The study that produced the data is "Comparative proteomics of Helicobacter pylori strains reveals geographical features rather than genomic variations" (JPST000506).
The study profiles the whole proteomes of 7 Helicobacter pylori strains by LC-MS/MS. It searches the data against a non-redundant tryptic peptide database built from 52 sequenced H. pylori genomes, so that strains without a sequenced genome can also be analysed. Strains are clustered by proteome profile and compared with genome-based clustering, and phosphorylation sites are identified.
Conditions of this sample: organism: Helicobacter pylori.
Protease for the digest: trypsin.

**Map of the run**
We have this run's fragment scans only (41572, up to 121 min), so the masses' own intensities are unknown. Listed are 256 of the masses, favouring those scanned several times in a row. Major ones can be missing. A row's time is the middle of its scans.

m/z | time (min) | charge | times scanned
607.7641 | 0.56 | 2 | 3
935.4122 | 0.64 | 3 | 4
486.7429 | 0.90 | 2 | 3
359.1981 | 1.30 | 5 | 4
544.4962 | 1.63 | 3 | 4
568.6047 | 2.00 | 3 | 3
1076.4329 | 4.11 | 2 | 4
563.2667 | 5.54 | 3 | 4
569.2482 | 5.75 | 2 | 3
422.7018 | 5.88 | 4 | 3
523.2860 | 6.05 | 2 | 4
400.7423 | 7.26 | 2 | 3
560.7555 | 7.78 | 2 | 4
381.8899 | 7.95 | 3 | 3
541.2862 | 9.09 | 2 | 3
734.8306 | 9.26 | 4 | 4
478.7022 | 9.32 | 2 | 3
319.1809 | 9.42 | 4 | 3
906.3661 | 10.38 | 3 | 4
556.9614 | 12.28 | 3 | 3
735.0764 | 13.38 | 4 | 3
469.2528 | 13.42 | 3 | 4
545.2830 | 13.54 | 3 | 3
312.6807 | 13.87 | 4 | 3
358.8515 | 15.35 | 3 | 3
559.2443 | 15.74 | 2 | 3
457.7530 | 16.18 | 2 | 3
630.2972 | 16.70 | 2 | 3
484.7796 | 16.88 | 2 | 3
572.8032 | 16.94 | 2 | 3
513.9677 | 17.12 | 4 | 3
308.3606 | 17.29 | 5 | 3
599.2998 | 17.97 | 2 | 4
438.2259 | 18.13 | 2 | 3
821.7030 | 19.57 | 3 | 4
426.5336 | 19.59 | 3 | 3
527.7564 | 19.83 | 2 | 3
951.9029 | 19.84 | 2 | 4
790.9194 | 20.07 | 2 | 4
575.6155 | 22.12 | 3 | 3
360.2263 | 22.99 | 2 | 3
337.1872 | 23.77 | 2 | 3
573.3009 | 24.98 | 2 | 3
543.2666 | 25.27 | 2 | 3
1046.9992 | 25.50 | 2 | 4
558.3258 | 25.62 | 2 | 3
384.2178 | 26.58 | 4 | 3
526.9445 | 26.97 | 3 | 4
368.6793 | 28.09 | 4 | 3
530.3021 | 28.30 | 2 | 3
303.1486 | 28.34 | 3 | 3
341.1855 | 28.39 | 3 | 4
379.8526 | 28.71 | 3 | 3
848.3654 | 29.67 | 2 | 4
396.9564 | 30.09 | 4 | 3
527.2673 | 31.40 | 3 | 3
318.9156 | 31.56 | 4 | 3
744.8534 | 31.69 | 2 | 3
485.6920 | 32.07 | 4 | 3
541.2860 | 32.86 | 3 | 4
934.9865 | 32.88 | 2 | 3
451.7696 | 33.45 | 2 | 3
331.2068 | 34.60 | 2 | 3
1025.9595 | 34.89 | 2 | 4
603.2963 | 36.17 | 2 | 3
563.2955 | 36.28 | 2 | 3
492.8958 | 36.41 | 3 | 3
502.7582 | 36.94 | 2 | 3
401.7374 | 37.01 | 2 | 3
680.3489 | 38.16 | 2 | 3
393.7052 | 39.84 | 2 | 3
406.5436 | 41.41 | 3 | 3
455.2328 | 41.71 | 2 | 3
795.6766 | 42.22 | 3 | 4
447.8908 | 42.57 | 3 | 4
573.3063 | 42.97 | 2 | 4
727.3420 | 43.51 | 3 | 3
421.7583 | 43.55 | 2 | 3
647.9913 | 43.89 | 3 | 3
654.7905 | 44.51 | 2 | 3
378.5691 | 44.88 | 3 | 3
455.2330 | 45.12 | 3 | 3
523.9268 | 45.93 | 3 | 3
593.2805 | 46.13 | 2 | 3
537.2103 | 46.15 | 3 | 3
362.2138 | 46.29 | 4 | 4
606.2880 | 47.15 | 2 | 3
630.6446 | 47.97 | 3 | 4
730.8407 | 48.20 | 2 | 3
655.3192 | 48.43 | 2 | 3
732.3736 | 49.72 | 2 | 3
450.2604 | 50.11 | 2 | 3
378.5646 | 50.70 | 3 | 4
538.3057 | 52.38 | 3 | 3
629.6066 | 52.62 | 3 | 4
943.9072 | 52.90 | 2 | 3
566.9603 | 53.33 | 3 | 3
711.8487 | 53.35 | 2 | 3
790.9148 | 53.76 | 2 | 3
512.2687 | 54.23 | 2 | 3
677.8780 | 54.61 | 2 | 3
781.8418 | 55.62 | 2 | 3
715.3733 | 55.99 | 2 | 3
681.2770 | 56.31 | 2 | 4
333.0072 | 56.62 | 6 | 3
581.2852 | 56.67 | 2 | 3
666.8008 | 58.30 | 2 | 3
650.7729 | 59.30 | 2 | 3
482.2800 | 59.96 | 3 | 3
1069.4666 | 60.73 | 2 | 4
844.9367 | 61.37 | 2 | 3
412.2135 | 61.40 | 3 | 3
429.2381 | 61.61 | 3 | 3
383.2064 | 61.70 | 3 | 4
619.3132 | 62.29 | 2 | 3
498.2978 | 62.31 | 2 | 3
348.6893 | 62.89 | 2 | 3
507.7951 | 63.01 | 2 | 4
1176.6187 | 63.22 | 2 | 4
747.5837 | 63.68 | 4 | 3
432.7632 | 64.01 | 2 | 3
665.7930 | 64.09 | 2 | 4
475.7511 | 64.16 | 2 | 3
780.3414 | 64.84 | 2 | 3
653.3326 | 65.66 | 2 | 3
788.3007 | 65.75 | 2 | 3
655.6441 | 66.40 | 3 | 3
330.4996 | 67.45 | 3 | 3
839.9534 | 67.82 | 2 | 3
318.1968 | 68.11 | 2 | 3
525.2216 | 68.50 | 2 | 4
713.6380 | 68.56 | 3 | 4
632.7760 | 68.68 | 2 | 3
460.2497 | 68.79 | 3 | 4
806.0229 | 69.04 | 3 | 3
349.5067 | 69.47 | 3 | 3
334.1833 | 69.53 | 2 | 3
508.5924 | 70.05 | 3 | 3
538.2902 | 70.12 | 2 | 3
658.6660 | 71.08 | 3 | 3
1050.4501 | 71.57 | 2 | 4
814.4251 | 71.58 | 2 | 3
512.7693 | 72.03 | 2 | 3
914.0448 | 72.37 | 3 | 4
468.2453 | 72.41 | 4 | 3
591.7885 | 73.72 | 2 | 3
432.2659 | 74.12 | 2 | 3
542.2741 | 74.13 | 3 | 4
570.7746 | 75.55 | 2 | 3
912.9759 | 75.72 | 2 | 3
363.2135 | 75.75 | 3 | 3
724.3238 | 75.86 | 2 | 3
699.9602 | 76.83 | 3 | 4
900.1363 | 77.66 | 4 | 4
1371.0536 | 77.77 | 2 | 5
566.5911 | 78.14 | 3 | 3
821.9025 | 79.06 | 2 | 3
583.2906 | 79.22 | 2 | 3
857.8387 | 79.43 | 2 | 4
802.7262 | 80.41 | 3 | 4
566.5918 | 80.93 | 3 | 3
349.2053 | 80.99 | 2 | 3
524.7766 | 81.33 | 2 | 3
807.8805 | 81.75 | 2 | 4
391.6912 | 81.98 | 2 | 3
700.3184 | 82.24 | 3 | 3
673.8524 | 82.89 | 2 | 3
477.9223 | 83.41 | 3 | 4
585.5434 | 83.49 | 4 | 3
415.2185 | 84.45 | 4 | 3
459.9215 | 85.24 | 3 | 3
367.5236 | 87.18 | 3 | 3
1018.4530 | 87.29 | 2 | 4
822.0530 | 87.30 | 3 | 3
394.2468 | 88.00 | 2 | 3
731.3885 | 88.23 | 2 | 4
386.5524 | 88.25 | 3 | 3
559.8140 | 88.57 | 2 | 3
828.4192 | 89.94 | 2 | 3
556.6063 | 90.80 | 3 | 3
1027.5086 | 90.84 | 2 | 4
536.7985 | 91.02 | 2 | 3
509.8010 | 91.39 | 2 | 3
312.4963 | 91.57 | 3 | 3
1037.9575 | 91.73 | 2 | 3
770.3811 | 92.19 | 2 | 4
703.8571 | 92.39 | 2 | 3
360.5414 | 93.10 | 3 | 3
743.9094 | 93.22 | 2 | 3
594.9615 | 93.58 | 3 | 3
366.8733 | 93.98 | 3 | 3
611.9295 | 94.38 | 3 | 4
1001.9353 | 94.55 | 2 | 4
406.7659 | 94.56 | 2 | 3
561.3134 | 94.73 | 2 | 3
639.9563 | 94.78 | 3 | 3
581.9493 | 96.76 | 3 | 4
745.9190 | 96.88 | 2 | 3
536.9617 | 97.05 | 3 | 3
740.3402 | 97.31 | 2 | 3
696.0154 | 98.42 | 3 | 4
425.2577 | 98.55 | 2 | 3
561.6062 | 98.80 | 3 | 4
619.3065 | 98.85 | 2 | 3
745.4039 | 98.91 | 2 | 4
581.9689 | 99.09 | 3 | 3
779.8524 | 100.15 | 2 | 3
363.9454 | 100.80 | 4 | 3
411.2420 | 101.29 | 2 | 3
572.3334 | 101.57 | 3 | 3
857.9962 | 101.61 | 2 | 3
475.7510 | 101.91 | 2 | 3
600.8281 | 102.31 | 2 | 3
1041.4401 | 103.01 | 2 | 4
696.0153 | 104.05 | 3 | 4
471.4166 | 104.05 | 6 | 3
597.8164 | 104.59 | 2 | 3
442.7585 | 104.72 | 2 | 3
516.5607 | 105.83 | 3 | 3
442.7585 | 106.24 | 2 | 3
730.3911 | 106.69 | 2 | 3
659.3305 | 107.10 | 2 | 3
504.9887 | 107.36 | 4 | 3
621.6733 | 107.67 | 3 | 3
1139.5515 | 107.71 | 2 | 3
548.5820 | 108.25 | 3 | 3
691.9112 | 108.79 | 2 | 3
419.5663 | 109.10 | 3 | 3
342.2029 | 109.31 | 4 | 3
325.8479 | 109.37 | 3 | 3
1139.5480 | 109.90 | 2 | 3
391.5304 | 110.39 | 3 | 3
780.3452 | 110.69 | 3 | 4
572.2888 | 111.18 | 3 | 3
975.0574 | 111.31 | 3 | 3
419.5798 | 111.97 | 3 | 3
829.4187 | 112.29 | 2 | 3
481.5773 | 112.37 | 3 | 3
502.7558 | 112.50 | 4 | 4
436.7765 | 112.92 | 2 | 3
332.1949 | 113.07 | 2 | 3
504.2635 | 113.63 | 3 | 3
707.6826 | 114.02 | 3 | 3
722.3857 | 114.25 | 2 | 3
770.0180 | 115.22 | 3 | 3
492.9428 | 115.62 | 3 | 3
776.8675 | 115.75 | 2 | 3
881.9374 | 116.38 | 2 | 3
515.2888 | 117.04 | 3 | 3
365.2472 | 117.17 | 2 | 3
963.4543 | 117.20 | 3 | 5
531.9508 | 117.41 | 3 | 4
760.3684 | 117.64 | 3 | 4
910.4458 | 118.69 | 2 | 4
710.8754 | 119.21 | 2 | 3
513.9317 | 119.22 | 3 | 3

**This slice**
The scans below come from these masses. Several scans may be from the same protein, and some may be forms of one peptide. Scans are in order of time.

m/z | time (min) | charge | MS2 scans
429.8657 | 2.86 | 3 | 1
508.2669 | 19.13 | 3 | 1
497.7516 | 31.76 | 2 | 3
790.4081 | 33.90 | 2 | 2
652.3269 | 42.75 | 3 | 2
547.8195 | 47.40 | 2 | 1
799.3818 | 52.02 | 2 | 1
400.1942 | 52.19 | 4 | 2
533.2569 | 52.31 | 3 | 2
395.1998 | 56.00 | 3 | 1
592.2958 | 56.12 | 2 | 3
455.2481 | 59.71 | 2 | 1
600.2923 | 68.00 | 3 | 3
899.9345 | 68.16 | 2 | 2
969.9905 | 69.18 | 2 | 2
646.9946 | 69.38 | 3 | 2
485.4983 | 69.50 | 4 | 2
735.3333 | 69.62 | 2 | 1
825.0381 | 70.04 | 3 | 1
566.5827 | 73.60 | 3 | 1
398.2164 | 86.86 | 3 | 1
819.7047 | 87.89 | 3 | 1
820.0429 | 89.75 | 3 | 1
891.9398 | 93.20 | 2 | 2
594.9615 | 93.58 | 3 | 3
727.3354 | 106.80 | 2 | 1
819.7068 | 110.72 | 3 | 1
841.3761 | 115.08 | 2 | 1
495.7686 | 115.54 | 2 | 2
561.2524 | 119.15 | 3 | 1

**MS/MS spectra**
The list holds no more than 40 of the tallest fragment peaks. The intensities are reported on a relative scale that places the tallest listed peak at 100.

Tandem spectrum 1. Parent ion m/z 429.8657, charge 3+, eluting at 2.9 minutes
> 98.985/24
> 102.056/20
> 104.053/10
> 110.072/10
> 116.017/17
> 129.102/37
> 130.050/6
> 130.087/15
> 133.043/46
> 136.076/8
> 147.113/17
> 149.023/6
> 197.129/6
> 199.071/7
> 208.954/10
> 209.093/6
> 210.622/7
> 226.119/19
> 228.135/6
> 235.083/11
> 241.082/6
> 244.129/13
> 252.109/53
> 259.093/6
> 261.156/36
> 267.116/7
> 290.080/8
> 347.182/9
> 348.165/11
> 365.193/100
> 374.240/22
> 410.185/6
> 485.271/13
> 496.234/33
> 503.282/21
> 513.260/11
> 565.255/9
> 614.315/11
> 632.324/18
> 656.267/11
Fragment ions: y1 +K at 147.113, y2 +N at 261.156, y3 +I at 374.240, y4 +E at 503.282, y5 +E at 632.324, b2 +NH at 252.109, b3 +L at 365.193, b4 +M at 496.234, b5 +C(+57.02) at 656.267, y1-H2O at 129.102, y1-NH3 at 130.087, y2-NH3 at 244.129, y4-H2O at 485.271, y5-H2O at 614.315, b2-NH3 at 235.083, b3-H2O at 347.182, b3-NH3 at 348.165, int IN at 228.135, int EE-H2O at 241.082, int EE at 259.093, int C(+57.02)E at 290.080, Imm-E at 102.056, Imm-M at 104.053, Imm-H at 110.072, Imm-C(cam) at 133.043
Candidate: NHLMC(+57.02)EEINK (0.99)

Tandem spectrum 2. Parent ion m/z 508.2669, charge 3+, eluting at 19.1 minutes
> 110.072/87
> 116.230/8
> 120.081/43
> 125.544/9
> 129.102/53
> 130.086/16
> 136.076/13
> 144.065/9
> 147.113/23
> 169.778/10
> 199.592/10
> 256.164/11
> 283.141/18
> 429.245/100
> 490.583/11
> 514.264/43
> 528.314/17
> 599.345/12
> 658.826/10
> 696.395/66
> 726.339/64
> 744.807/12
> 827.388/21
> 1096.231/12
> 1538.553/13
Fragment ions: y1 +K at 147.113, y4 +PGQ at 429.245, y5 +V at 528.314, y6 +A at 599.345, y7 +P at 696.395, b4 at 514.264, b6 +PD at 726.339, b7 +T at 827.388, y1-H2O at 129.102, y1-NH3 at 130.086, int PGQ at 283.141
Candidate: LRDEPDTPAVPGQK (0.99)

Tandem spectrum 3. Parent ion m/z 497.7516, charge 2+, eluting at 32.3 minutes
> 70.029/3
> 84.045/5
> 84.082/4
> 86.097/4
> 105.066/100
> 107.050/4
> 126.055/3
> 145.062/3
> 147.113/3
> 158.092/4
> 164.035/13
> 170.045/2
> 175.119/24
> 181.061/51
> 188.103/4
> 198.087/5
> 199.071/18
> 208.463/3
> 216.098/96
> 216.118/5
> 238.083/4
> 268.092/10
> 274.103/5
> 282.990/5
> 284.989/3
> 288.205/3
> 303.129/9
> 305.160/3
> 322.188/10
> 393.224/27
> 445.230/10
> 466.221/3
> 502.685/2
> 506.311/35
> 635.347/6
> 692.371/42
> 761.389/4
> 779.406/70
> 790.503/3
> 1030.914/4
Fragment ions: y1 +R at 175.119, y2 +F at 322.188, y3 +A at 393.224, y4 +L at 506.311, y5 +E at 635.347, y6 +G at 692.371, y7 +S at 779.406, b2 +SQ at 216.098, b3 +S at 303.129, y1-NH3 at 158.092, y2-NH3 at 305.160, y7-H2O at 761.389, y8-H2O++ at 445.230, b2-H2O at 198.087, b2-NH3 at 199.071, a2 at 188.103, int SG at 145.062, int SGE at 274.103, Imm-E-H2O at 84.045, Imm-L/I at 86.097
Candidate: SQSGELAFR (0.99)

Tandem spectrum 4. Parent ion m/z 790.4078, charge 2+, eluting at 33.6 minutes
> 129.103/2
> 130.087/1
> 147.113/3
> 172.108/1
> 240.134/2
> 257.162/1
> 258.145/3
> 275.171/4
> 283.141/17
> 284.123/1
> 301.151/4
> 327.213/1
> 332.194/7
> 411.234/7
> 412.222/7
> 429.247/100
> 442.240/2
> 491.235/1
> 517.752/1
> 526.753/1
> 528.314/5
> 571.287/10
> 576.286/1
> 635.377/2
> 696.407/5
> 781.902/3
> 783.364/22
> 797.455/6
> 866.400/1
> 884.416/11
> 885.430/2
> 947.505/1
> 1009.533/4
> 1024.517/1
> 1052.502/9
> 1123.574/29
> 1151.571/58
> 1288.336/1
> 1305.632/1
Against scan 2, this peptide measures about 57.02 Da heavier. Recurring here: scan 2's y1, y4, y5 and y7. Moved by the same mass: scan 2's b4 to 571.287 (b5 here), b6 to 783.364 (b7 here), b7 to 884.416 (b8 here).
Fragment ions: y1 +K at 147.113, y2 +Q at 275.171, y3 +G at 332.194, y4 +P at 429.247, y5 +V at 528.314, y7 +PA at 696.407, y8 +T at 797.455, y10 +PD at 1009.533, b3 +GLR at 327.213, b4 +D at 442.240, b5 +E at 571.287, b7 +PD at 783.364, b8 +T at 884.416, b9++ +P at 491.235, b10 +A at 1052.502, b10++ at 526.753, b11 +V at 1151.571, b11++ at 576.286, b13 +PG at 1305.632, y1-H2O at 129.103, y1-NH3 at 130.087, y2-H2O at 257.162, y2-NH3 at 258.145, y4-H2O at 411.234, y4-NH3 at 412.222, b8-H2O at 866.400, b10-H2O++ at 517.752, a11 at 1123.574, precursor-NH3++ at 781.902, int PGQ at 283.141
Candidate: GLRDEPDTPAVPGQK (0.99)

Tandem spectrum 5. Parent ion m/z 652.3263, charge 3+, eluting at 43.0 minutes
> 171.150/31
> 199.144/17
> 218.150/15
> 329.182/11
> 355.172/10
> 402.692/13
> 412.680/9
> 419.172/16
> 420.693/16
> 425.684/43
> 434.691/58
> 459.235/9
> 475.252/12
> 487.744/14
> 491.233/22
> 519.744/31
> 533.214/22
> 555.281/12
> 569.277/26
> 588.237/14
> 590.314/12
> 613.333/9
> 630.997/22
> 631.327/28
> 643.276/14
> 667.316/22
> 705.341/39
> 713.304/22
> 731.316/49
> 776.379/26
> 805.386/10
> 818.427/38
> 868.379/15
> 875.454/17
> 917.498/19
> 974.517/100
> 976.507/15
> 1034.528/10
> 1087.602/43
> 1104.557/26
Fragment ions: y2 +AK at 218.150, y4 +EQ at 475.252, y6 +TE at 705.341, y7 +I at 818.427, y8 +V at 917.498, y9 +G at 974.517, y10 +L at 1087.602, b3 +RM(+15.99)D at 419.172, b4 +N at 533.214, b6 +PT at 731.316, b7 +H at 868.379, b7++ at 434.691, b8++ +L at 491.233, b9++ +G at 519.744, b10++ +V at 569.277, b14++ at 805.386, y3-NH3 at 329.182, b3-CH4SO at 355.172, b6-CH4SO at 667.316, b6-H2O at 713.304, b7-H2O++ at 425.684, precursor-CH4SO+++ at 630.997, precursor-CH4SO+++ iso1 at 631.327
Candidate: RM(+15.99)DNPTHLGVITEEQAK (0.99)

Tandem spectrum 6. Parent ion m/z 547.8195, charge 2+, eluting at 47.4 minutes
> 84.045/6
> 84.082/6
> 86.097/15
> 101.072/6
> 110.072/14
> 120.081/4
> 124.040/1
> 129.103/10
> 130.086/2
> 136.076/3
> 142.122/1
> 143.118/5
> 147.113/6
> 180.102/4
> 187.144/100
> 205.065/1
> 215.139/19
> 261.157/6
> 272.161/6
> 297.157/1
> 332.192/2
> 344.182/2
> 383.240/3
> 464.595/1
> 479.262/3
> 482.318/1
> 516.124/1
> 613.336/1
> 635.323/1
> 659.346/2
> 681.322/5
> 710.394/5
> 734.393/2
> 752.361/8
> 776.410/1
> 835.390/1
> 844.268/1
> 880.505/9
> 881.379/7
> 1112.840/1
Fragment ions: y1 +K at 147.113, y3 +HV at 383.240, y6 +NNV at 710.394, y8 +GL at 880.505, b2 +TL at 215.139, b3 +G at 272.161, b6 +LNN at 613.336, y1-H2O at 129.103, y1-NH3 at 130.086, a2 at 187.144, Imm-K-NH3 at 84.082, Imm-L/I at 86.097, Imm-H at 110.072
Candidate: TLGLNNVHVK (0.99)

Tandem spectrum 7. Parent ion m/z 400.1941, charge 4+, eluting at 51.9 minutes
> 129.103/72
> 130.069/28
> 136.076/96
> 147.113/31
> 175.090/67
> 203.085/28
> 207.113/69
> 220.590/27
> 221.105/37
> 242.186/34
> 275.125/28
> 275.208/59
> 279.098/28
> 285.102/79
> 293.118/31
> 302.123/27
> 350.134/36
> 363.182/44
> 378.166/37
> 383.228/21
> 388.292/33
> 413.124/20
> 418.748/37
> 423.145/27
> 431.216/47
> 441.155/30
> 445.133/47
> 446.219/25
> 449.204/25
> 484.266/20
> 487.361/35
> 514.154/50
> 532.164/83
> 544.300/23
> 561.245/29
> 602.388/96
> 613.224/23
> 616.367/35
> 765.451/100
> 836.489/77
Fragment ions: y1 +K at 147.113, y2 +K at 275.208, y3 +I at 388.292, y4 +V at 487.361, y5 +D at 602.388, y6 +Y at 765.451, y6++ at 383.228, y7 +A at 836.489, y7++ at 418.748, y8++ +M at 484.266, b2 +M(+15.99)H at 285.102, b3 +C(+57.02) at 445.133, b4 +S at 532.164, y1-H2O at 129.103, b2-CH4SO at 221.105, b4-H2O at 514.154, b5-H2O at 613.224, int MA-CO at 175.090, int MA at 203.085, int IK at 242.186, int YD at 279.098, int AYD at 350.134, int YDV at 378.166, int AYDV at 449.204, Imm-Y at 136.076
Candidate: M(+15.99)HC(+57.02)SVMAYDVIKK (0.99)

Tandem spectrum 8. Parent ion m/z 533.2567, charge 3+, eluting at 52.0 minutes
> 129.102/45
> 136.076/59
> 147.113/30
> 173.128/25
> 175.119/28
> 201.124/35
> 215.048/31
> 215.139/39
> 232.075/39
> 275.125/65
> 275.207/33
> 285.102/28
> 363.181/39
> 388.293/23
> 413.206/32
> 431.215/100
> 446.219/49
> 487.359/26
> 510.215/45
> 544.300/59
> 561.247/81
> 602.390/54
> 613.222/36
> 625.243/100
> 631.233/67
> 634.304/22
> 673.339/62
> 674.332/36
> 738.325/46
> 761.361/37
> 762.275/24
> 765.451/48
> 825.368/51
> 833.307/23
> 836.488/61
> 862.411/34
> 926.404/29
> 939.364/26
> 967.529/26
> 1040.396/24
The same neutral mass as scan 7, in a different charge state and at about the same time. Shared peaks include scan 7's b2, y1, y2, y3, y4, y5, y6 and y7.
Fragment ions: y1 +K at 147.113, y2 +K at 275.207, y3 +I at 388.293, y4 +V at 487.359, y5 +D at 602.390, y6 +Y at 765.451, y7 +A at 836.488, y8 +M at 967.529, b2 +M(+15.99)H at 285.102, b5 +C(+57.02)SV at 631.233, b6 +M at 762.275, b7 +A at 833.307, y1-H2O at 129.102, b5-H2O at 613.222, Imm-Y at 136.076
Candidate: M(+15.99)HC(+57.02)SVMAYDVIKK (0.99)
Probable second peptide in the scan: HHGVIETSLDM(+15.99)GMR, charge 3, m/z 533.59; its peaks: y1 at 175.119, b2 at 275.125, y3 at 363.181, b4 at 431.215, y4 at 510.215, b5 at 544.300, y5 at 625.243, b6 at 673.339, y6 at 738.325, y8 at 926.404

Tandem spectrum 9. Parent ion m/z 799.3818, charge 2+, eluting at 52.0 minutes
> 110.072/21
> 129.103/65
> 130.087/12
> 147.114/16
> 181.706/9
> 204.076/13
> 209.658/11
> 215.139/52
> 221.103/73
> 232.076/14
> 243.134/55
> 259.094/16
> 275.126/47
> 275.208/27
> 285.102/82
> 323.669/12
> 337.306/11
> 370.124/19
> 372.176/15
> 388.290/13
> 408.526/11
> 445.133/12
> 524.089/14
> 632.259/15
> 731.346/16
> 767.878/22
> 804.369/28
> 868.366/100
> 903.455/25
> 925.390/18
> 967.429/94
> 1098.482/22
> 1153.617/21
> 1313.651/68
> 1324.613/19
The same neutral mass as scan 8, at another charge and at about the same time. The peaks in common include that scan's b2, y1, y2 and y3.
Fragment ions: y1 +K at 147.114, y2 +K at 275.208, y3 +I at 388.290, y10 at 1153.617, y11 +C(+57.02) at 1313.651, b2 +M(+15.99)H at 285.102, b3 +C(+57.02) at 445.133, y1-H2O at 129.103, y1-NH3 at 130.087, b2-CH4SO at 221.103, Imm-H at 110.072
Candidate: M(+15.99)HC(+57.02)SVMAYDVIKK (0.90)

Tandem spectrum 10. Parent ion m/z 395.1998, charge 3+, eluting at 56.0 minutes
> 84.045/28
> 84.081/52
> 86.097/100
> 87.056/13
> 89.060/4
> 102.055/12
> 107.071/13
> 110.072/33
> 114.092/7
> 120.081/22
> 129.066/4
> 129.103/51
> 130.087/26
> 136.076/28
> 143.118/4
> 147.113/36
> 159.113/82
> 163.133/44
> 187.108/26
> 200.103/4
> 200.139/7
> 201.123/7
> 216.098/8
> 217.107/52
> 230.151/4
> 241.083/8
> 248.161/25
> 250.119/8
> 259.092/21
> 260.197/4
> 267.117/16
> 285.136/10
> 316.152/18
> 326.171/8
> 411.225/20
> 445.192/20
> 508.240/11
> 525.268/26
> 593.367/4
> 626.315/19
Fragment ions: y1 +K at 147.113, y2 +T at 248.161, y3 +Y at 411.225, y4 +N at 525.268, y5 +T at 626.315, b2 +SV at 187.108, b3 +E at 316.152, b4 +E at 445.192, y1-H2O at 129.103, y1-NH3 at 130.087, y2-H2O at 230.151, y4-NH3 at 508.240, a2 at 159.113, int TN at 216.098, int EE-H2O at 241.083, int EE at 259.092, Imm-E-H2O at 84.045, Imm-K-NH3 at 84.081, Imm-L/I at 86.097, Imm-N at 87.056, Imm-E at 102.055, Imm-Y at 136.076
Candidate: SVEEITNYTK (0.99)

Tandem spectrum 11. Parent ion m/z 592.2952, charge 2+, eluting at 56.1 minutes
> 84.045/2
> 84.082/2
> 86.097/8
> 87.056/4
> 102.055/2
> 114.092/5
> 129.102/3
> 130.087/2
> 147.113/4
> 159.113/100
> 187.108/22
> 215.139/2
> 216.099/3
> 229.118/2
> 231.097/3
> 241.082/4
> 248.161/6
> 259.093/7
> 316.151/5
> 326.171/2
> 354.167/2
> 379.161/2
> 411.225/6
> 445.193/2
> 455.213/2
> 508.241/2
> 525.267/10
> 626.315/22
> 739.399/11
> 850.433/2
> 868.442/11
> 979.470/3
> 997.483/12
Same neutral mass as scan 10, at another charge and at about the same time. Recurring here: scan 10's b2, b3, b4, y1, y2, y3, y4 and y5.
Fragment ions: y1 +K at 147.113, y2 +T at 248.161, y3 +Y at 411.225, y4 +N at 525.267, y5 +T at 626.315, y6 +I at 739.399, y7 +E at 868.442, y8 +E at 997.483, b2 +SV at 187.108, b3 +E at 316.151, b4 +E at 445.193, y1-H2O at 129.102, y1-NH3 at 130.087, y4-NH3 at 508.241, y7-H2O at 850.433, y8-H2O at 979.470, a2 at 159.113, int IT at 215.139, int TN at 216.099, int VE at 229.118, int EE-CO at 231.097, int EE-H2O at 241.082, int EE at 259.093, int TNY at 379.161, Imm-E-H2O at 84.045, Imm-K-NH3 at 84.082, Imm-L/I at 86.097, Imm-N at 87.056, Imm-E at 102.055
Candidate: SVEEITNYTK (0.99)

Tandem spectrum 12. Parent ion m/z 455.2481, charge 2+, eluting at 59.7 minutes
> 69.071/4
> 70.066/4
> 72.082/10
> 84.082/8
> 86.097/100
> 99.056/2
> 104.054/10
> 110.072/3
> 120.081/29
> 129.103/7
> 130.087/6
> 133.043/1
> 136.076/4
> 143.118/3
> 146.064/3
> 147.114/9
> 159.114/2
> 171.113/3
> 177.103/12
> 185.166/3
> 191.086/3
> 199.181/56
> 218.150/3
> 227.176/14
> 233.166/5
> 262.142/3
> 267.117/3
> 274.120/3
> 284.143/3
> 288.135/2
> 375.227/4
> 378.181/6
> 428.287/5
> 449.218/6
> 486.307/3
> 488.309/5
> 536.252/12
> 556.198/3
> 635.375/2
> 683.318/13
Fragment ions: y1 +K at 147.114, y2 +A at 218.150, y3 +C(+57.02) at 378.181, y4 +A at 449.218, y5 +S at 536.252, y6 +F at 683.318, b2 +IL at 227.176, y1-H2O at 129.103, y1-NH3 at 130.087, a2 at 199.181, Imm-K-NH3 at 84.082, Imm-L/I at 86.097, Imm-F at 120.081, Imm-C(cam) at 133.043
Candidate: ILFSAC(+57.02)AK (0.99)

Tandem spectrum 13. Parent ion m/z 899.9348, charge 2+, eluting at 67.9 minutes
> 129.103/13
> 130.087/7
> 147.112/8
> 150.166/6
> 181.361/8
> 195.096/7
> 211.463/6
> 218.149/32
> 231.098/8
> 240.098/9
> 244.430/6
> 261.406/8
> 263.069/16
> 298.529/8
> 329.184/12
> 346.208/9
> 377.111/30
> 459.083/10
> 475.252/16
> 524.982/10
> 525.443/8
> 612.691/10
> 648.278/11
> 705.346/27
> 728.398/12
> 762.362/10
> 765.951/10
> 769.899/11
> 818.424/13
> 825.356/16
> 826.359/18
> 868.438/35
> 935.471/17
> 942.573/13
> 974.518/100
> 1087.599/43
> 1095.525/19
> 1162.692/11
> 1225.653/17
Against scan 5, this peptide measures about 156.10 Da lighter. Recurring here: scan 5's y2, y4, y6, y7, y9 and y10. Shifted by that mass: scan 5's b3 to 263.069 (b2 here), b4 to 377.111 (b3 here).
Fragment ions: y1 +K at 147.112, y2 +A at 218.149, y3 +Q at 346.208, y4 +E at 475.252, y6 +TE at 705.346, y7 +I at 818.424, y9 +GV at 974.518, y10 +L at 1087.599, b2 +M(+15.99)D at 263.069, b3 +N at 377.111, b7 at 825.356, y1-H2O at 129.103, y1-NH3 at 130.087, y3-NH3 at 329.184, b6-CH4SO at 648.278, int TE at 231.098
Candidate: M(+15.99)DNPTHLGVITEEQAK (0.99)

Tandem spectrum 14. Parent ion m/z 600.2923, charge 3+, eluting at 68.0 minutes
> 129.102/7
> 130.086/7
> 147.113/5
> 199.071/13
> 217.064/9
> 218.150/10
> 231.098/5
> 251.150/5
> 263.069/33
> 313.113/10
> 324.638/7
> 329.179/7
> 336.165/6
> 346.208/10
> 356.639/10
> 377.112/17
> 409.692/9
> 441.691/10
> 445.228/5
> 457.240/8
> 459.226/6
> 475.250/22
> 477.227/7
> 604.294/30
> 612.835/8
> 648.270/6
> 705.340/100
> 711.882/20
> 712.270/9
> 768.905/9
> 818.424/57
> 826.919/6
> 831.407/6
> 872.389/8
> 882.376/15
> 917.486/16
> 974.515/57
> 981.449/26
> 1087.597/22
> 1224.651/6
Same neutral mass as scan 13, at another charge and at about the same time. Shared peaks include that scan's y1, y2, y3, y4, y6, y7, y9 and y10.
Fragment ions: y1 +K at 147.113, y2 +A at 218.150, y3 +Q at 346.208, y4 +E at 475.250, y5 +E at 604.294, y6 +T at 705.340, y7 +I at 818.424, y8 +V at 917.486, y9 +G at 974.515, y10 +L at 1087.597, y11 +H at 1224.651, y11++ at 612.835, y13++ +PT at 711.882, y14++ +N at 768.905, b2 +M(+15.99)D at 263.069, b3 +N at 377.112, b6 +PTH at 712.270, b6++ at 356.639, b8 +LG at 882.376, b8++ at 441.691, b9 +V at 981.449, y1-H2O at 129.102, y1-NH3 at 130.086, y3-NH3 at 329.179, y4-H2O at 457.240, b2-CH4SO at 199.071, b3-CH4SO at 313.113, b6-CH4SO at 648.270, int TE at 231.098, int HL at 251.150, int PTH at 336.165
Candidate: M(+15.99)DNPTHLGVITEEQAK (0.99)

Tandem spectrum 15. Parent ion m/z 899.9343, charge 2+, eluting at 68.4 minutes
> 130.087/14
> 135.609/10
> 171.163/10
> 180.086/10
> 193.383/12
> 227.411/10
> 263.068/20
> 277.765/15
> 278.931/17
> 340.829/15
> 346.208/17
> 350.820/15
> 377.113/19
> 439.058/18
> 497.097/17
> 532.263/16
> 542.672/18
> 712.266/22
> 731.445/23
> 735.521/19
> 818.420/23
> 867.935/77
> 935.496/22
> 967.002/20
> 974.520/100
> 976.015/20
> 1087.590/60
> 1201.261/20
Same precursor as scan 13. The peaks in common include that scan's b2, b3, y3, y7 and y10.
Fragment ions: y3 +QAK at 346.208, y7 at 818.420, y10 +LGV at 1087.590, b2 +M(+15.99)D at 263.068, b3 +N at 377.113, b6 +PTH at 712.266, y1-NH3 at 130.087, precursor-CH4SO++ at 867.935
Candidate: M(+15.99)DNPTHLGVITEEQAK (0.90)

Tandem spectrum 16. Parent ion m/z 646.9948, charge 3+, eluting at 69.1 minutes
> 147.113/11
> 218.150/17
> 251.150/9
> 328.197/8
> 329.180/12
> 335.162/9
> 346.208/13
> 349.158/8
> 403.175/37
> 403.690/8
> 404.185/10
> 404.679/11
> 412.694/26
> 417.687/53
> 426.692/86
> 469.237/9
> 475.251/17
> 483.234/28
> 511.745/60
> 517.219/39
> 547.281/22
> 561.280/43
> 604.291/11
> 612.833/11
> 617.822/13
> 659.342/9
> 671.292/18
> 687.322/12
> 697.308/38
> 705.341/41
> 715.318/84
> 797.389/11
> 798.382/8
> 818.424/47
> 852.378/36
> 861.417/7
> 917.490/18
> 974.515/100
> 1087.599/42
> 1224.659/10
Relative to scan 5, the neutral mass is about 15.99 Da lighter. Recurring here: that scan's y2, y4, y6, y7, y8, y9 and y10. Shifted by that mass, divided by the ion's charge: that scan's b3 to 403.175, b4 to 517.219, b6 to 715.318, b7 to 852.378, b7++ to 426.692.
Fragment ions: y1 +K at 147.113, y2 +A at 218.150, y3 +Q at 346.208, y4 +E at 475.251, y5 +E at 604.291, y6 +T at 705.341, y7 +I at 818.424, y8 +V at 917.490, y9 +G at 974.515, y10 +L at 1087.599, y11 +H at 1224.659, y11++ at 612.833, b3 +RMD at 403.175, b4 +N at 517.219, b6 +PT at 715.318, b7 +H at 852.378, b7++ at 426.692, b8++ +L at 483.234, b9++ +G at 511.745, b10++ +V at 561.280, b11++ +I at 617.822, b14++ +TEE at 797.389, b15++ +Q at 861.417, y3-H2O at 328.197, y3-NH3 at 329.180, b6-H2O at 697.308, b6-H2O++ at 349.158, b7-H2O++ at 417.687, b12-H2O++ at 659.342, a6 at 687.322, int HL at 251.150
Candidate: RMDNPTHLGVITEEQAK (0.99)

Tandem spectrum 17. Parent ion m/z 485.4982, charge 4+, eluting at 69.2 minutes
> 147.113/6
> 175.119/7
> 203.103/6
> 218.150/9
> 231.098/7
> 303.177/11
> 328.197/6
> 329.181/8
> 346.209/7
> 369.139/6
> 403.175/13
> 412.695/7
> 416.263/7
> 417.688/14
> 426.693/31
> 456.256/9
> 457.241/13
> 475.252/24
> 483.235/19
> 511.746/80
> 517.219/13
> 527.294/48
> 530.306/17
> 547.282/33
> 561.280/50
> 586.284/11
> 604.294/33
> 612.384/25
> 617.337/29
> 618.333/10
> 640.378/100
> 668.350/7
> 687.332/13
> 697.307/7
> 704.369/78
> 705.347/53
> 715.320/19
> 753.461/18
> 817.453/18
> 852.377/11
Same neutral mass as scan 16, at another charge and at about the same time. Shared peaks include scan 16's b9++, b10++, y1, y2, y3, y4, y5 and y6.
Fragment ions: y1 +K at 147.113, y2 +A at 218.150, y3 +Q at 346.209, y4 +E at 475.252, y5 +E at 604.294, y6 +T at 705.347, b3 +RMD at 403.175, b4 +N at 517.219, b6 +PT at 715.320, b7 +H at 852.377, b7++ at 426.693, b8++ +L at 483.235, b9++ +G at 511.746, b10++ +V at 561.280, b12++ +IT at 668.350, y3-H2O at 328.197, y3-NH3 at 329.181, y4-H2O at 457.241, y5-H2O at 586.284, y6-H2O at 687.332, b6-H2O at 697.307, b7-H2O++ at 417.688, int TE-CO at 203.103, int TE at 231.098
Candidate: RMDNPTHLGVITEEQAK (0.99)

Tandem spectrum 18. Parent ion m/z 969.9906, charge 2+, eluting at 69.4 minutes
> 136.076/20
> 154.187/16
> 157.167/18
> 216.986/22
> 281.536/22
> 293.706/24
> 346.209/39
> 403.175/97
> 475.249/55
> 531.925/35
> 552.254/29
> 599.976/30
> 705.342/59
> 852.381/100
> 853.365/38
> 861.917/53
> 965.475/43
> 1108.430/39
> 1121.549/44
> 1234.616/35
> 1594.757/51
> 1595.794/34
The same neutral mass as scan 17, in a different charge state and at about the same time. Recurring here: that scan's b3, b7, y3, y4 and y6.
Fragment ions: y3 +QAK at 346.209, y4 +E at 475.249, y6 +TE at 705.342, b3 +RMD at 403.175, b7 at 852.381, b8 +L at 965.475, b10 +GV at 1121.549, b11 +I at 1234.616
Candidate: RMDNPTHLGVITEEQAK (0.90)

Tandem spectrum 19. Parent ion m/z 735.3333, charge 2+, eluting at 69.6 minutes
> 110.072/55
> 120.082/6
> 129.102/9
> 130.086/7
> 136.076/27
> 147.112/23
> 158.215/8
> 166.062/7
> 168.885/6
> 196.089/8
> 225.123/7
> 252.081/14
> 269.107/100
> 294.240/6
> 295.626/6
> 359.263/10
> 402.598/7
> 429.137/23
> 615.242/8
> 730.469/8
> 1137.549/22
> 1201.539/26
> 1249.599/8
Fragment ions: y1 +K at 147.112, y3 +VI at 359.263, y10 at 1201.539, b2 +MH at 269.107, b3 +C(+57.02) at 429.137, b5 +SV at 615.242, y1-H2O at 129.102, y1-NH3 at 130.086, Imm-H at 110.072, Imm-Y at 136.076
Candidate: MHC(+57.02)SVM(+15.99)AYDVIK (0.90)

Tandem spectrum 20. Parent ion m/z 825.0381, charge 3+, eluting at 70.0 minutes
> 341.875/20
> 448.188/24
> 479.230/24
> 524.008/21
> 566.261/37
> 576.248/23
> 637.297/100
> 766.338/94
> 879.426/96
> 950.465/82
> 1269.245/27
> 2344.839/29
Fragment ions: y4 at 479.230, y5 +S at 566.261, y6 +A at 637.297, y7 +E at 766.338, y8 +L at 879.426, y9 +A at 950.465, b4 at 448.188, b5 +Q at 576.248
Candidate: M(+15.99)TQAQM(+15.99)TQLSNQEALEASTC(+57.02)AK (0.90)

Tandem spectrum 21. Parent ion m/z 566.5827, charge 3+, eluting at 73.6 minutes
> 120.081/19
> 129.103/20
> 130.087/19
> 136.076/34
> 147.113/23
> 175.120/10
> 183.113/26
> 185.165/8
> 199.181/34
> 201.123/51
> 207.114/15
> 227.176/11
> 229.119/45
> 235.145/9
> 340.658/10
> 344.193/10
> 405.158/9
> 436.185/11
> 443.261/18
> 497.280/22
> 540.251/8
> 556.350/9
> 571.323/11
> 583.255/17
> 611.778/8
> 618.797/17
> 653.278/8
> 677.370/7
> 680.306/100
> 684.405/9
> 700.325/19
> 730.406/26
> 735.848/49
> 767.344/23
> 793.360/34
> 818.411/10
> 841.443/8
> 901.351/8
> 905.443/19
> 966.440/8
Fragment ions: y1 +K at 147.113, y3 +C(+57.02)E at 436.185, y4 +F at 583.255, y5 +P at 680.306, y5++ at 340.658, y6 +S at 767.344, y1-H2O at 129.103, y1-NH3 at 130.087, b6-H2O at 653.278, int PFC(+57.02) at 405.158, Imm-F at 120.081
Candidate: M(+15.99)SLEHGM(+15.99)ISPFC(+57.02)EK (0.90)

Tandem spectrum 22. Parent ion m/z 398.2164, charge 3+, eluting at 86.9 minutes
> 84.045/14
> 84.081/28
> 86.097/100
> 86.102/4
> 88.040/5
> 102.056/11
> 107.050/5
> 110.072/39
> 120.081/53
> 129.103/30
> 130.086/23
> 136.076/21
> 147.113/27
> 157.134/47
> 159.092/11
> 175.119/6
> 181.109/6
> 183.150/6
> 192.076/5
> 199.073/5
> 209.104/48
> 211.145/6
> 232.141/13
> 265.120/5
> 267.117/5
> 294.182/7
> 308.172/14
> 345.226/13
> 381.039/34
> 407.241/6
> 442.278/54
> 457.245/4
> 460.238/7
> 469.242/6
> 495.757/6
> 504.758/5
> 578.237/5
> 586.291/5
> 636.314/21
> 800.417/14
Fragment ions: y1 +K at 147.113, y2 +F at 294.182, y3 +Y at 457.245, y4 +E at 586.291, y6 +TI at 800.417, y7++ +H at 469.242, y8++ +A at 504.758, y1-H2O at 129.103, y1-NH3 at 130.086, y7-H2O++ at 460.238, y8-H2O++ at 495.757, a2 at 157.134, int AH-CO at 181.109, int AH at 209.104, Imm-E-H2O at 84.045, Imm-K-NH3 at 84.081, Imm-L/I at 86.097, Imm-E at 102.056, Imm-H at 110.072, Imm-F at 120.081, Imm-Y at 136.076
Candidate: ALAHTIEYFK (0.99)

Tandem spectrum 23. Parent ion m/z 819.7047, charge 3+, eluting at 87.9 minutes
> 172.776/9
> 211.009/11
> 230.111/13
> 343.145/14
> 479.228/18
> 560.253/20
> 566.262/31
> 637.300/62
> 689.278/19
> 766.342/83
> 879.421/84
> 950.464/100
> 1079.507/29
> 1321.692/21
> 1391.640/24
Against scan 20, the neutral mass is about 16.00 Da lighter. The peaks in common include scan 20's y4, y5, y6, y7, y8 and y9. Shifted by that mass: that scan's b5 to 560.253.
Fragment ions: y4 at 479.228, y5 +S at 566.262, y6 +A at 637.300, y7 +E at 766.342, y8 +L at 879.421, y9 +A at 950.464, y10 +E at 1079.507, b5 at 560.253, b3-H2O at 343.145, b6-H2O at 689.278
Candidate: MTQAQM(+15.99)TQLSNQEALEASTC(+57.02)AK (0.85); another sequence or form (0.15)

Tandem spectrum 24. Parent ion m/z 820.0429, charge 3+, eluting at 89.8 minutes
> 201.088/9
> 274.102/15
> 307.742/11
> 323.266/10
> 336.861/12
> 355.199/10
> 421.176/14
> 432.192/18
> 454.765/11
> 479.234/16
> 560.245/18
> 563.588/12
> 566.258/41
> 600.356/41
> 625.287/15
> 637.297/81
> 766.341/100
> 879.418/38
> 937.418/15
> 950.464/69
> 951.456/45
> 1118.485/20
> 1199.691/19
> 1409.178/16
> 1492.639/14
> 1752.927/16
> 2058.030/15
Fragment ions: y4 at 479.234, y5 +S at 566.258, y6 +A at 637.297, y7 +E at 766.341, y8 +L at 879.418, y9 +A at 950.464, b4 at 432.192, b5 +Q at 560.245, b10-H2O at 1118.485, int EA at 201.088
Candidate: MTQAQM(+15.99)TQLSNQEALEASTC(+57.02)AK selected as M+1 (0.85); another sequence or form (0.15)

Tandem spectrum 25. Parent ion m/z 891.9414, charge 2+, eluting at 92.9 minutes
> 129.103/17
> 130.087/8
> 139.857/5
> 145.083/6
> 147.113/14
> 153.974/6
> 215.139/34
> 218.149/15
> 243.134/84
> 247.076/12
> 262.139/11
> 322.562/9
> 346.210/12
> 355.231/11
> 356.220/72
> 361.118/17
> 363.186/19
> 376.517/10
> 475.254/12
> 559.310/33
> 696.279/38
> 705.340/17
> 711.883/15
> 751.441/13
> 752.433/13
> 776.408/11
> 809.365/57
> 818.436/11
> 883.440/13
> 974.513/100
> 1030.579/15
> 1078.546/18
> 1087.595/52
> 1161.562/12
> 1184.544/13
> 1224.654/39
Compared with scan 15, this peptide measures about 15.99 Da lighter. Recurring here: that scan's y3, y7 and y10. Moved by the same mass: scan 15's b2 to 247.076, b3 to 361.118, b6 to 696.279.
Fragment ions: y1 +K at 147.113, y2 +A at 218.149, y3 +Q at 346.210, y4 +E at 475.254, y6 +TE at 705.340, y7 +I at 818.436, y9 +GV at 974.513, y10 +L at 1087.595, y11 +H at 1224.654, y13++ +PT at 711.883, b2 +MD at 247.076, b3 +N at 361.118, b6 +PTH at 696.279, b7 +L at 809.365, b10 +GVI at 1078.546, y1-H2O at 129.103, y1-NH3 at 130.087, b11-H2O at 1161.562, precursor-NH3++ at 883.440, int IT at 215.139
Candidate: MDNPTHLGVITEEQAK (0.99)

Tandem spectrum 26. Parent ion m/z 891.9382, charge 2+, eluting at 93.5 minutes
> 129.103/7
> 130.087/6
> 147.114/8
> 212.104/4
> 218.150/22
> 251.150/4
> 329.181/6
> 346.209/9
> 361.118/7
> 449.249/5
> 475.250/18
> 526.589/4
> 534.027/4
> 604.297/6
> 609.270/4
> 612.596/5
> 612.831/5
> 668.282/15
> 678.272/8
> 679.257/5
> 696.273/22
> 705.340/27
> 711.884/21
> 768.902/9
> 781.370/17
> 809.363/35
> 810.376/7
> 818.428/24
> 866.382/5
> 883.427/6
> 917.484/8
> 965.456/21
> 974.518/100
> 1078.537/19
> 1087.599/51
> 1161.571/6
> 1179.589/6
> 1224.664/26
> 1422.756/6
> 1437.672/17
The same precursor as scan 25. The peaks in common include scan 25's y3, y4, y6, y7, y9, y10, y11 and y13++.
Fragment ions: y1 +K at 147.114, y2 +A at 218.150, y3 +Q at 346.209, y4 +E at 475.250, y5 +E at 604.297, y6 +T at 705.340, y7 +I at 818.428, y8 +V at 917.484, y9 +G at 974.518, y10 +L at 1087.599, y11 +H at 1224.664, y11++ at 612.831, y13 +PT at 1422.756, y13++ at 711.884, y14++ +N at 768.902, b3 +MDN at 361.118, b6 +PTH at 696.273, b7 +L at 809.363, b8 +G at 866.382, b9 +V at 965.456, b10 +I at 1078.537, b11 +T at 1179.589, b13 +EE at 1437.672, y1-H2O at 129.103, y1-NH3 at 130.087, y3-NH3 at 329.181, b6-H2O at 678.272, b6-NH3 at 679.257, b11-H2O at 1161.571, b15-NH3++ at 810.376, a6 at 668.282, a7 at 781.370, precursor-NH3++ at 883.427, int NP at 212.104, int HL at 251.150, int PTHL at 449.249
Candidate: MDNPTHLGVITEEQAK (0.99)

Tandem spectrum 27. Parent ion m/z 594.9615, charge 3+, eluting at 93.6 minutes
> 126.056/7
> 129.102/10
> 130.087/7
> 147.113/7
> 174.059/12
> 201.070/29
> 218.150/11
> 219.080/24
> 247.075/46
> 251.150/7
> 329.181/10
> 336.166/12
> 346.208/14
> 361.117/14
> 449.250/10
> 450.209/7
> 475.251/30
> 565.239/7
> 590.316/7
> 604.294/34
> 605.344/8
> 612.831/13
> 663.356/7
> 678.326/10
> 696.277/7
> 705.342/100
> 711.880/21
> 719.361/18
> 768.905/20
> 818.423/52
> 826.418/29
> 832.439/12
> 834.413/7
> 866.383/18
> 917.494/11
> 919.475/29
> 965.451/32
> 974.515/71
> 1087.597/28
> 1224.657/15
Same neutral mass as scan 26, in a different charge state and at about the same time. The peaks in common include that scan's y7, y8, y9, y10, y11, y11++, y13++ and y14++.
Fragment ions: y1 +K at 147.113, y2 +A at 218.150, y3 +Q at 346.208, y4 +E at 475.251, y5 +E at 604.294, y6 +T at 705.342, y7 +I at 818.423, y8 +V at 917.494, y9 +G at 974.515, y10 +L at 1087.597, y11 +H at 1224.657, y11++ at 612.831, y12++ +T at 663.356, y13++ +P at 711.880, y14++ +N at 768.905, y15++ +D at 826.418, b2 +MD at 247.075, b3 +N at 361.117, b6 +PTH at 696.277, b8 +LG at 866.383, b9 +V at 965.451, y1-H2O at 129.102, y1-NH3 at 130.087, y3-NH3 at 329.181, a2 at 219.080, int HL at 251.150, int PTH at 336.166, int PTHL at 449.250, int NPTH at 450.209, int PTHLGV at 605.344
Candidate: MDNPTHLGVITEEQAK (0.99)

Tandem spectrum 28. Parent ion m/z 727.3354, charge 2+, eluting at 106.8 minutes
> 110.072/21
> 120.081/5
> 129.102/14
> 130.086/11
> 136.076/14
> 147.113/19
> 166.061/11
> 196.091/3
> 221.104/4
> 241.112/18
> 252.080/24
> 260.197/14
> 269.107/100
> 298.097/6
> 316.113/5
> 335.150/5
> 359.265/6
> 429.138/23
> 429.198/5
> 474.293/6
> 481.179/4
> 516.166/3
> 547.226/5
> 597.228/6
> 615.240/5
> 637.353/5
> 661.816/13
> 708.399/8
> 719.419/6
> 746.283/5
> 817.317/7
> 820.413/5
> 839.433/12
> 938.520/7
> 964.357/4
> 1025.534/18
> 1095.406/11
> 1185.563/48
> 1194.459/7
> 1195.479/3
Relative to scan 19, this peptide measures about 16.00 Da lighter. The peaks in common include that scan's b2, b3, b5, y1 and y3. Shifted by that mass: that scan's y10 to 1185.563.
Fragment ions: y1 +K at 147.113, y2 +I at 260.197, y3 +V at 359.265, y4 +D at 474.293, y5 +Y at 637.353, y6 +A at 708.399, y7 +M at 839.433, y9 +SV at 1025.534, y10 +C(+57.02) at 1185.563, y11++ +H at 661.816, b2 +MH at 269.107, b3 +C(+57.02) at 429.138, b4 +S at 516.166, b5 +V at 615.240, b6 +M at 746.283, b7 +A at 817.317, b9 +YD at 1095.406, y1-H2O at 129.102, y1-NH3 at 130.086, b5-H2O at 597.228, a2 at 241.112, int HC(+57.02) at 298.097, int MAYD at 481.179, Imm-H at 110.072, Imm-Y at 136.076
Candidate: MHC(+57.02)SVMAYDVIK (0.99)

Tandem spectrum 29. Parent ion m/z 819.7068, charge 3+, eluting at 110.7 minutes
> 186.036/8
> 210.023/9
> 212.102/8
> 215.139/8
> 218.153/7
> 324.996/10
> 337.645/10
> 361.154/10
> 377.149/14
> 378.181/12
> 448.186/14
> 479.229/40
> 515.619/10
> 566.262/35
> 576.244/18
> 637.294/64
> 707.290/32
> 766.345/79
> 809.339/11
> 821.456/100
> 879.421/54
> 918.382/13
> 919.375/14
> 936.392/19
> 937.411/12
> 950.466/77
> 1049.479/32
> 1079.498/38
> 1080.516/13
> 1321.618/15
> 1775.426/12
The same precursor as scan 23, but 23 min later. A modification may sit on another residue here, which would move the fragments between the two sites. Shared peaks include scan 23's y4, y5, y6, y7, y8, y9 and y10.
Fragment ions: y2 +AK at 218.153, y3 +C(+57.02) at 378.181, y4 +T at 479.229, y5 +S at 566.262, y6 +A at 637.294, y7 +E at 766.345, y8 +L at 879.421, y9 +A at 950.466, y10 +E at 1079.498, y12 +NQ at 1321.618, b3 +M(+15.99)TQ at 377.149, b4 +A at 448.186, b5 +Q at 576.244, b6 +M at 707.290, b8 +TQ at 936.392, b9 +L at 1049.479, y3-NH3 at 361.154, b8-H2O at 918.382, b8-NH3 at 919.375
Candidate: M(+15.99)TQAQMTQLSNQEALEASTC(+57.02)AK (0.99)

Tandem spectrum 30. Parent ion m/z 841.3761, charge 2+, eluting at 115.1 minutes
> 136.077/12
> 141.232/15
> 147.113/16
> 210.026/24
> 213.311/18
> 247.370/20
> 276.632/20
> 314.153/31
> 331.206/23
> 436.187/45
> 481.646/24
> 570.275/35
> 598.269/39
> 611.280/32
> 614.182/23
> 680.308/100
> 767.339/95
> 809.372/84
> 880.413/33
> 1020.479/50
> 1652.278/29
Compared with scan 21, the neutral mass is about 15.99 Da lighter. Recurring here: scan 21's y1, y3, y5 and y6.
Fragment ions: y1 +K at 147.113, y3 +C(+57.02)E at 436.187, y5 +PF at 680.308, y6 +S at 767.339, y10++ at 611.280, b5 at 598.269, y9-CH4SO at 1020.479, b3-H2O at 314.153, a5 at 570.275, precursor-CH4SO++ at 809.372
Candidate: MSLEHGM(+15.99)ISPFC(+57.02)EK (0.99)

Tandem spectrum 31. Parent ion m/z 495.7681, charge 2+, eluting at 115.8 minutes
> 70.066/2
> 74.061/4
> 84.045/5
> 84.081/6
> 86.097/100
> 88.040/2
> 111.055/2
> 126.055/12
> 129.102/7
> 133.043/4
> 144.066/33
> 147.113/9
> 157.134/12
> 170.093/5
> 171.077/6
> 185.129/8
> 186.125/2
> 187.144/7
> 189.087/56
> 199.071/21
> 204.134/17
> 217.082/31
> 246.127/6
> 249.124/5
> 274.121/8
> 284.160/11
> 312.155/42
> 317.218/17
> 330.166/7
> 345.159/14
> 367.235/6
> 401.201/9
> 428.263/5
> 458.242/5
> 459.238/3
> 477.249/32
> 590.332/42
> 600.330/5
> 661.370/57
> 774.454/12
Fragment ions: y1 +K at 147.113, y2 +G at 204.134, y3 +L at 317.218, y4 +C(+57.02) at 477.249, y5 +I at 590.332, y6 +A at 661.370, y7 +L at 774.454, b2 +DT at 217.082, b3 +L at 330.166, b4 +A at 401.201, y1-H2O at 129.102, y2-H2O at 186.125, y4-H2O at 459.238, b2-H2O at 199.071, b3-H2O at 312.155, a1 at 88.040, a2 at 189.087, int LA-CO at 157.134, int LA at 185.129, int IC(+57.02)-CO at 246.127, int IC(+57.02) at 274.121, int AIC(+57.02) at 345.159, int LAIC(+57.02) at 458.242, Imm-T at 74.061, Imm-K-NH3 at 84.081, Imm-L/I at 86.097, Imm-C(cam) at 133.043
Candidate: DTLAIC(+57.02)LGK (0.99)

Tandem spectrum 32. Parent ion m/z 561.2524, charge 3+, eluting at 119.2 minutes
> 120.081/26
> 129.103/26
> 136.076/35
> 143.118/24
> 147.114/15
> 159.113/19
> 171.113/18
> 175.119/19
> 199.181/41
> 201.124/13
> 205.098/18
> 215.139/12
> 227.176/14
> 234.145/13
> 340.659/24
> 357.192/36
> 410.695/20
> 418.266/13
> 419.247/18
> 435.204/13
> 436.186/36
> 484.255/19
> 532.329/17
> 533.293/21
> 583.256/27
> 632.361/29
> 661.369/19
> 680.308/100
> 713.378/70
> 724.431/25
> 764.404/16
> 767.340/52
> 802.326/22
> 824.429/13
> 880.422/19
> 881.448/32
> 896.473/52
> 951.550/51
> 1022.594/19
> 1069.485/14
Same neutral mass as scan 30, in a different charge state, but 4 min later. The peaks in common include scan 30's y1, y3, y5 and y6.
Fragment ions: y1 +K at 147.114, y3 +C(+57.02)E at 436.186, y4 +F at 583.256, y5 +P at 680.308, y5++ at 340.659, y6 +S at 767.340, y7 +I at 880.422, b7 at 802.326, y1-H2O at 129.103, Imm-F at 120.081
Candidate: MSLEHGM(+15.99)ISPFC(+57.02)EK (0.60); M(+15.99)SLEHGMISPFC(+57.02)EK (0.25)
Localization is not certain.

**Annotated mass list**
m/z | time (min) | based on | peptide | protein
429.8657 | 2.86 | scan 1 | NHLMC(+57.02)EEINK | pcm
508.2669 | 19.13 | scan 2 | LRDEPDTPAVPGQK | Nitrogen fixation protein NifU (A0A7K1NYC8)
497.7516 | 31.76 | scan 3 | SQSGELAFR | Nitrogen fixation protein NifU (A0A7K1NYC8)
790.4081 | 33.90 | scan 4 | GLRDEPDTPAVPGQK | Nitrogen fixation protein NifU (A0A7K1NYC8)
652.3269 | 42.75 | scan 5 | RM(+15.99)DNPTHLGVITEEQAK | Nitrogen fixation protein NifU (A0A7K1NYC8)
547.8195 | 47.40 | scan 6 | TLGLNNVHVK | a variant or close relative of pcm
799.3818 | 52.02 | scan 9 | M(+15.99)HC(+57.02)SVMAYDVIKK | Nitrogen fixation protein NifU (A0A7K1NYC8)
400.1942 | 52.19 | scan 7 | M(+15.99)HC(+57.02)SVMAYDVIKK | Nitrogen fixation protein NifU (A0A7K1NYC8)
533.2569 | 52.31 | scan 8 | M(+15.99)HC(+57.02)SVMAYDVIKK | Nitrogen fixation protein NifU (A0A7K1NYC8)
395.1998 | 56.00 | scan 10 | SVEEITNYTK | Nitrogen fixation protein NifU (A0A7K1NYC8)
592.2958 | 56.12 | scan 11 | SVEEITNYTK | Nitrogen fixation protein NifU (A0A7K1NYC8)
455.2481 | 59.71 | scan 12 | ILFSAC(+57.02)AK | pcm
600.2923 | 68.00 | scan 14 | M(+15.99)DNPTHLGVITEEQAK | Nitrogen fixation protein NifU (A0A7K1NYC8)
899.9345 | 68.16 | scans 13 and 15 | M(+15.99)DNPTHLGVITEEQAK | Nitrogen fixation protein NifU (A0A7K1NYC8)
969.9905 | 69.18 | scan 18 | RMDNPTHLGVITEEQAK | Nitrogen fixation protein NifU (A0A7K1NYC8)
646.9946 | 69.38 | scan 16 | RMDNPTHLGVITEEQAK | Nitrogen fixation protein NifU (A0A7K1NYC8)
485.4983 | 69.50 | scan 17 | RMDNPTHLGVITEEQAK | Nitrogen fixation protein NifU (A0A7K1NYC8)
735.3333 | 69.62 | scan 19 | MHC(+57.02)SVM(+15.99)AYDVIK | Nitrogen fixation protein NifU (A0A7K1NYC8)
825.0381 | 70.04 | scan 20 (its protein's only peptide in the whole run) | M(+15.99)TQAQM(+15.99)TQLSNQEALEASTC(+57.02)AK | hofF (rests on one peptide)
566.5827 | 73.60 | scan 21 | M(+15.99)SLEHGM(+15.99)ISPFC(+57.02)EK | a variant or close relative of dcd
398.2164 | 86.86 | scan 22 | ALAHTIEYFK | dcd
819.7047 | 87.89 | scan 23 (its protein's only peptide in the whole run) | MTQAQM(+15.99)TQLSNQEALEASTC(+57.02)AK | hofF (rests on one peptide)
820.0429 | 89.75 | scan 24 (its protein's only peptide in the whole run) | MTQAQM(+15.99)TQLSNQEALEASTC(+57.02)AK selected as M+1 | hofF (rests on one peptide)
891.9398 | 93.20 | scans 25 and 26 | MDNPTHLGVITEEQAK | Nitrogen fixation protein NifU (A0A7K1NYC8)
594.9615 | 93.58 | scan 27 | MDNPTHLGVITEEQAK | Nitrogen fixation protein NifU (A0A7K1NYC8)
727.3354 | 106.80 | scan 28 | MHC(+57.02)SVMAYDVIK | Nitrogen fixation protein NifU (A0A7K1NYC8)
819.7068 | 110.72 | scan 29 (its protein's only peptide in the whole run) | M(+15.99)TQAQMTQLSNQEALEASTC(+57.02)AK | hofF (rests on one peptide)
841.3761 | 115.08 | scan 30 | MSLEHGM(+15.99)ISPFC(+57.02)EK | a variant or close relative of dcd
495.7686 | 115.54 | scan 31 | DTLAIC(+57.02)LGK | dcd
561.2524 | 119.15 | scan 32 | MSLEHGM(+15.99)ISPFC(+57.02)EK (site uncertain) | a variant or close relative of dcd

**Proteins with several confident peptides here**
- Scans 1, 6 and 12: 3 peptides of Protein-L-isoaspartate O-methyltransferase (pcm, P56133) or of its close relatives.
- Scans 2, 3, 4, 5, 7, 8, 9, 10, 11, 13, 14, 15, 16, 17, 18, 19, 25, 26, 27 and 28: 8 peptides of Nitrogen fixation protein NifU (F7218_00595, A0A7K1NYC8). These scans cover residues 22-38, 114-141, 182-191 and 235-243 of its 326 residues.
- Scans 21, 22, 30, 31 and 32: 3 peptides of dCTP deaminase (dcd, Q9ZKD0) or of its close relatives.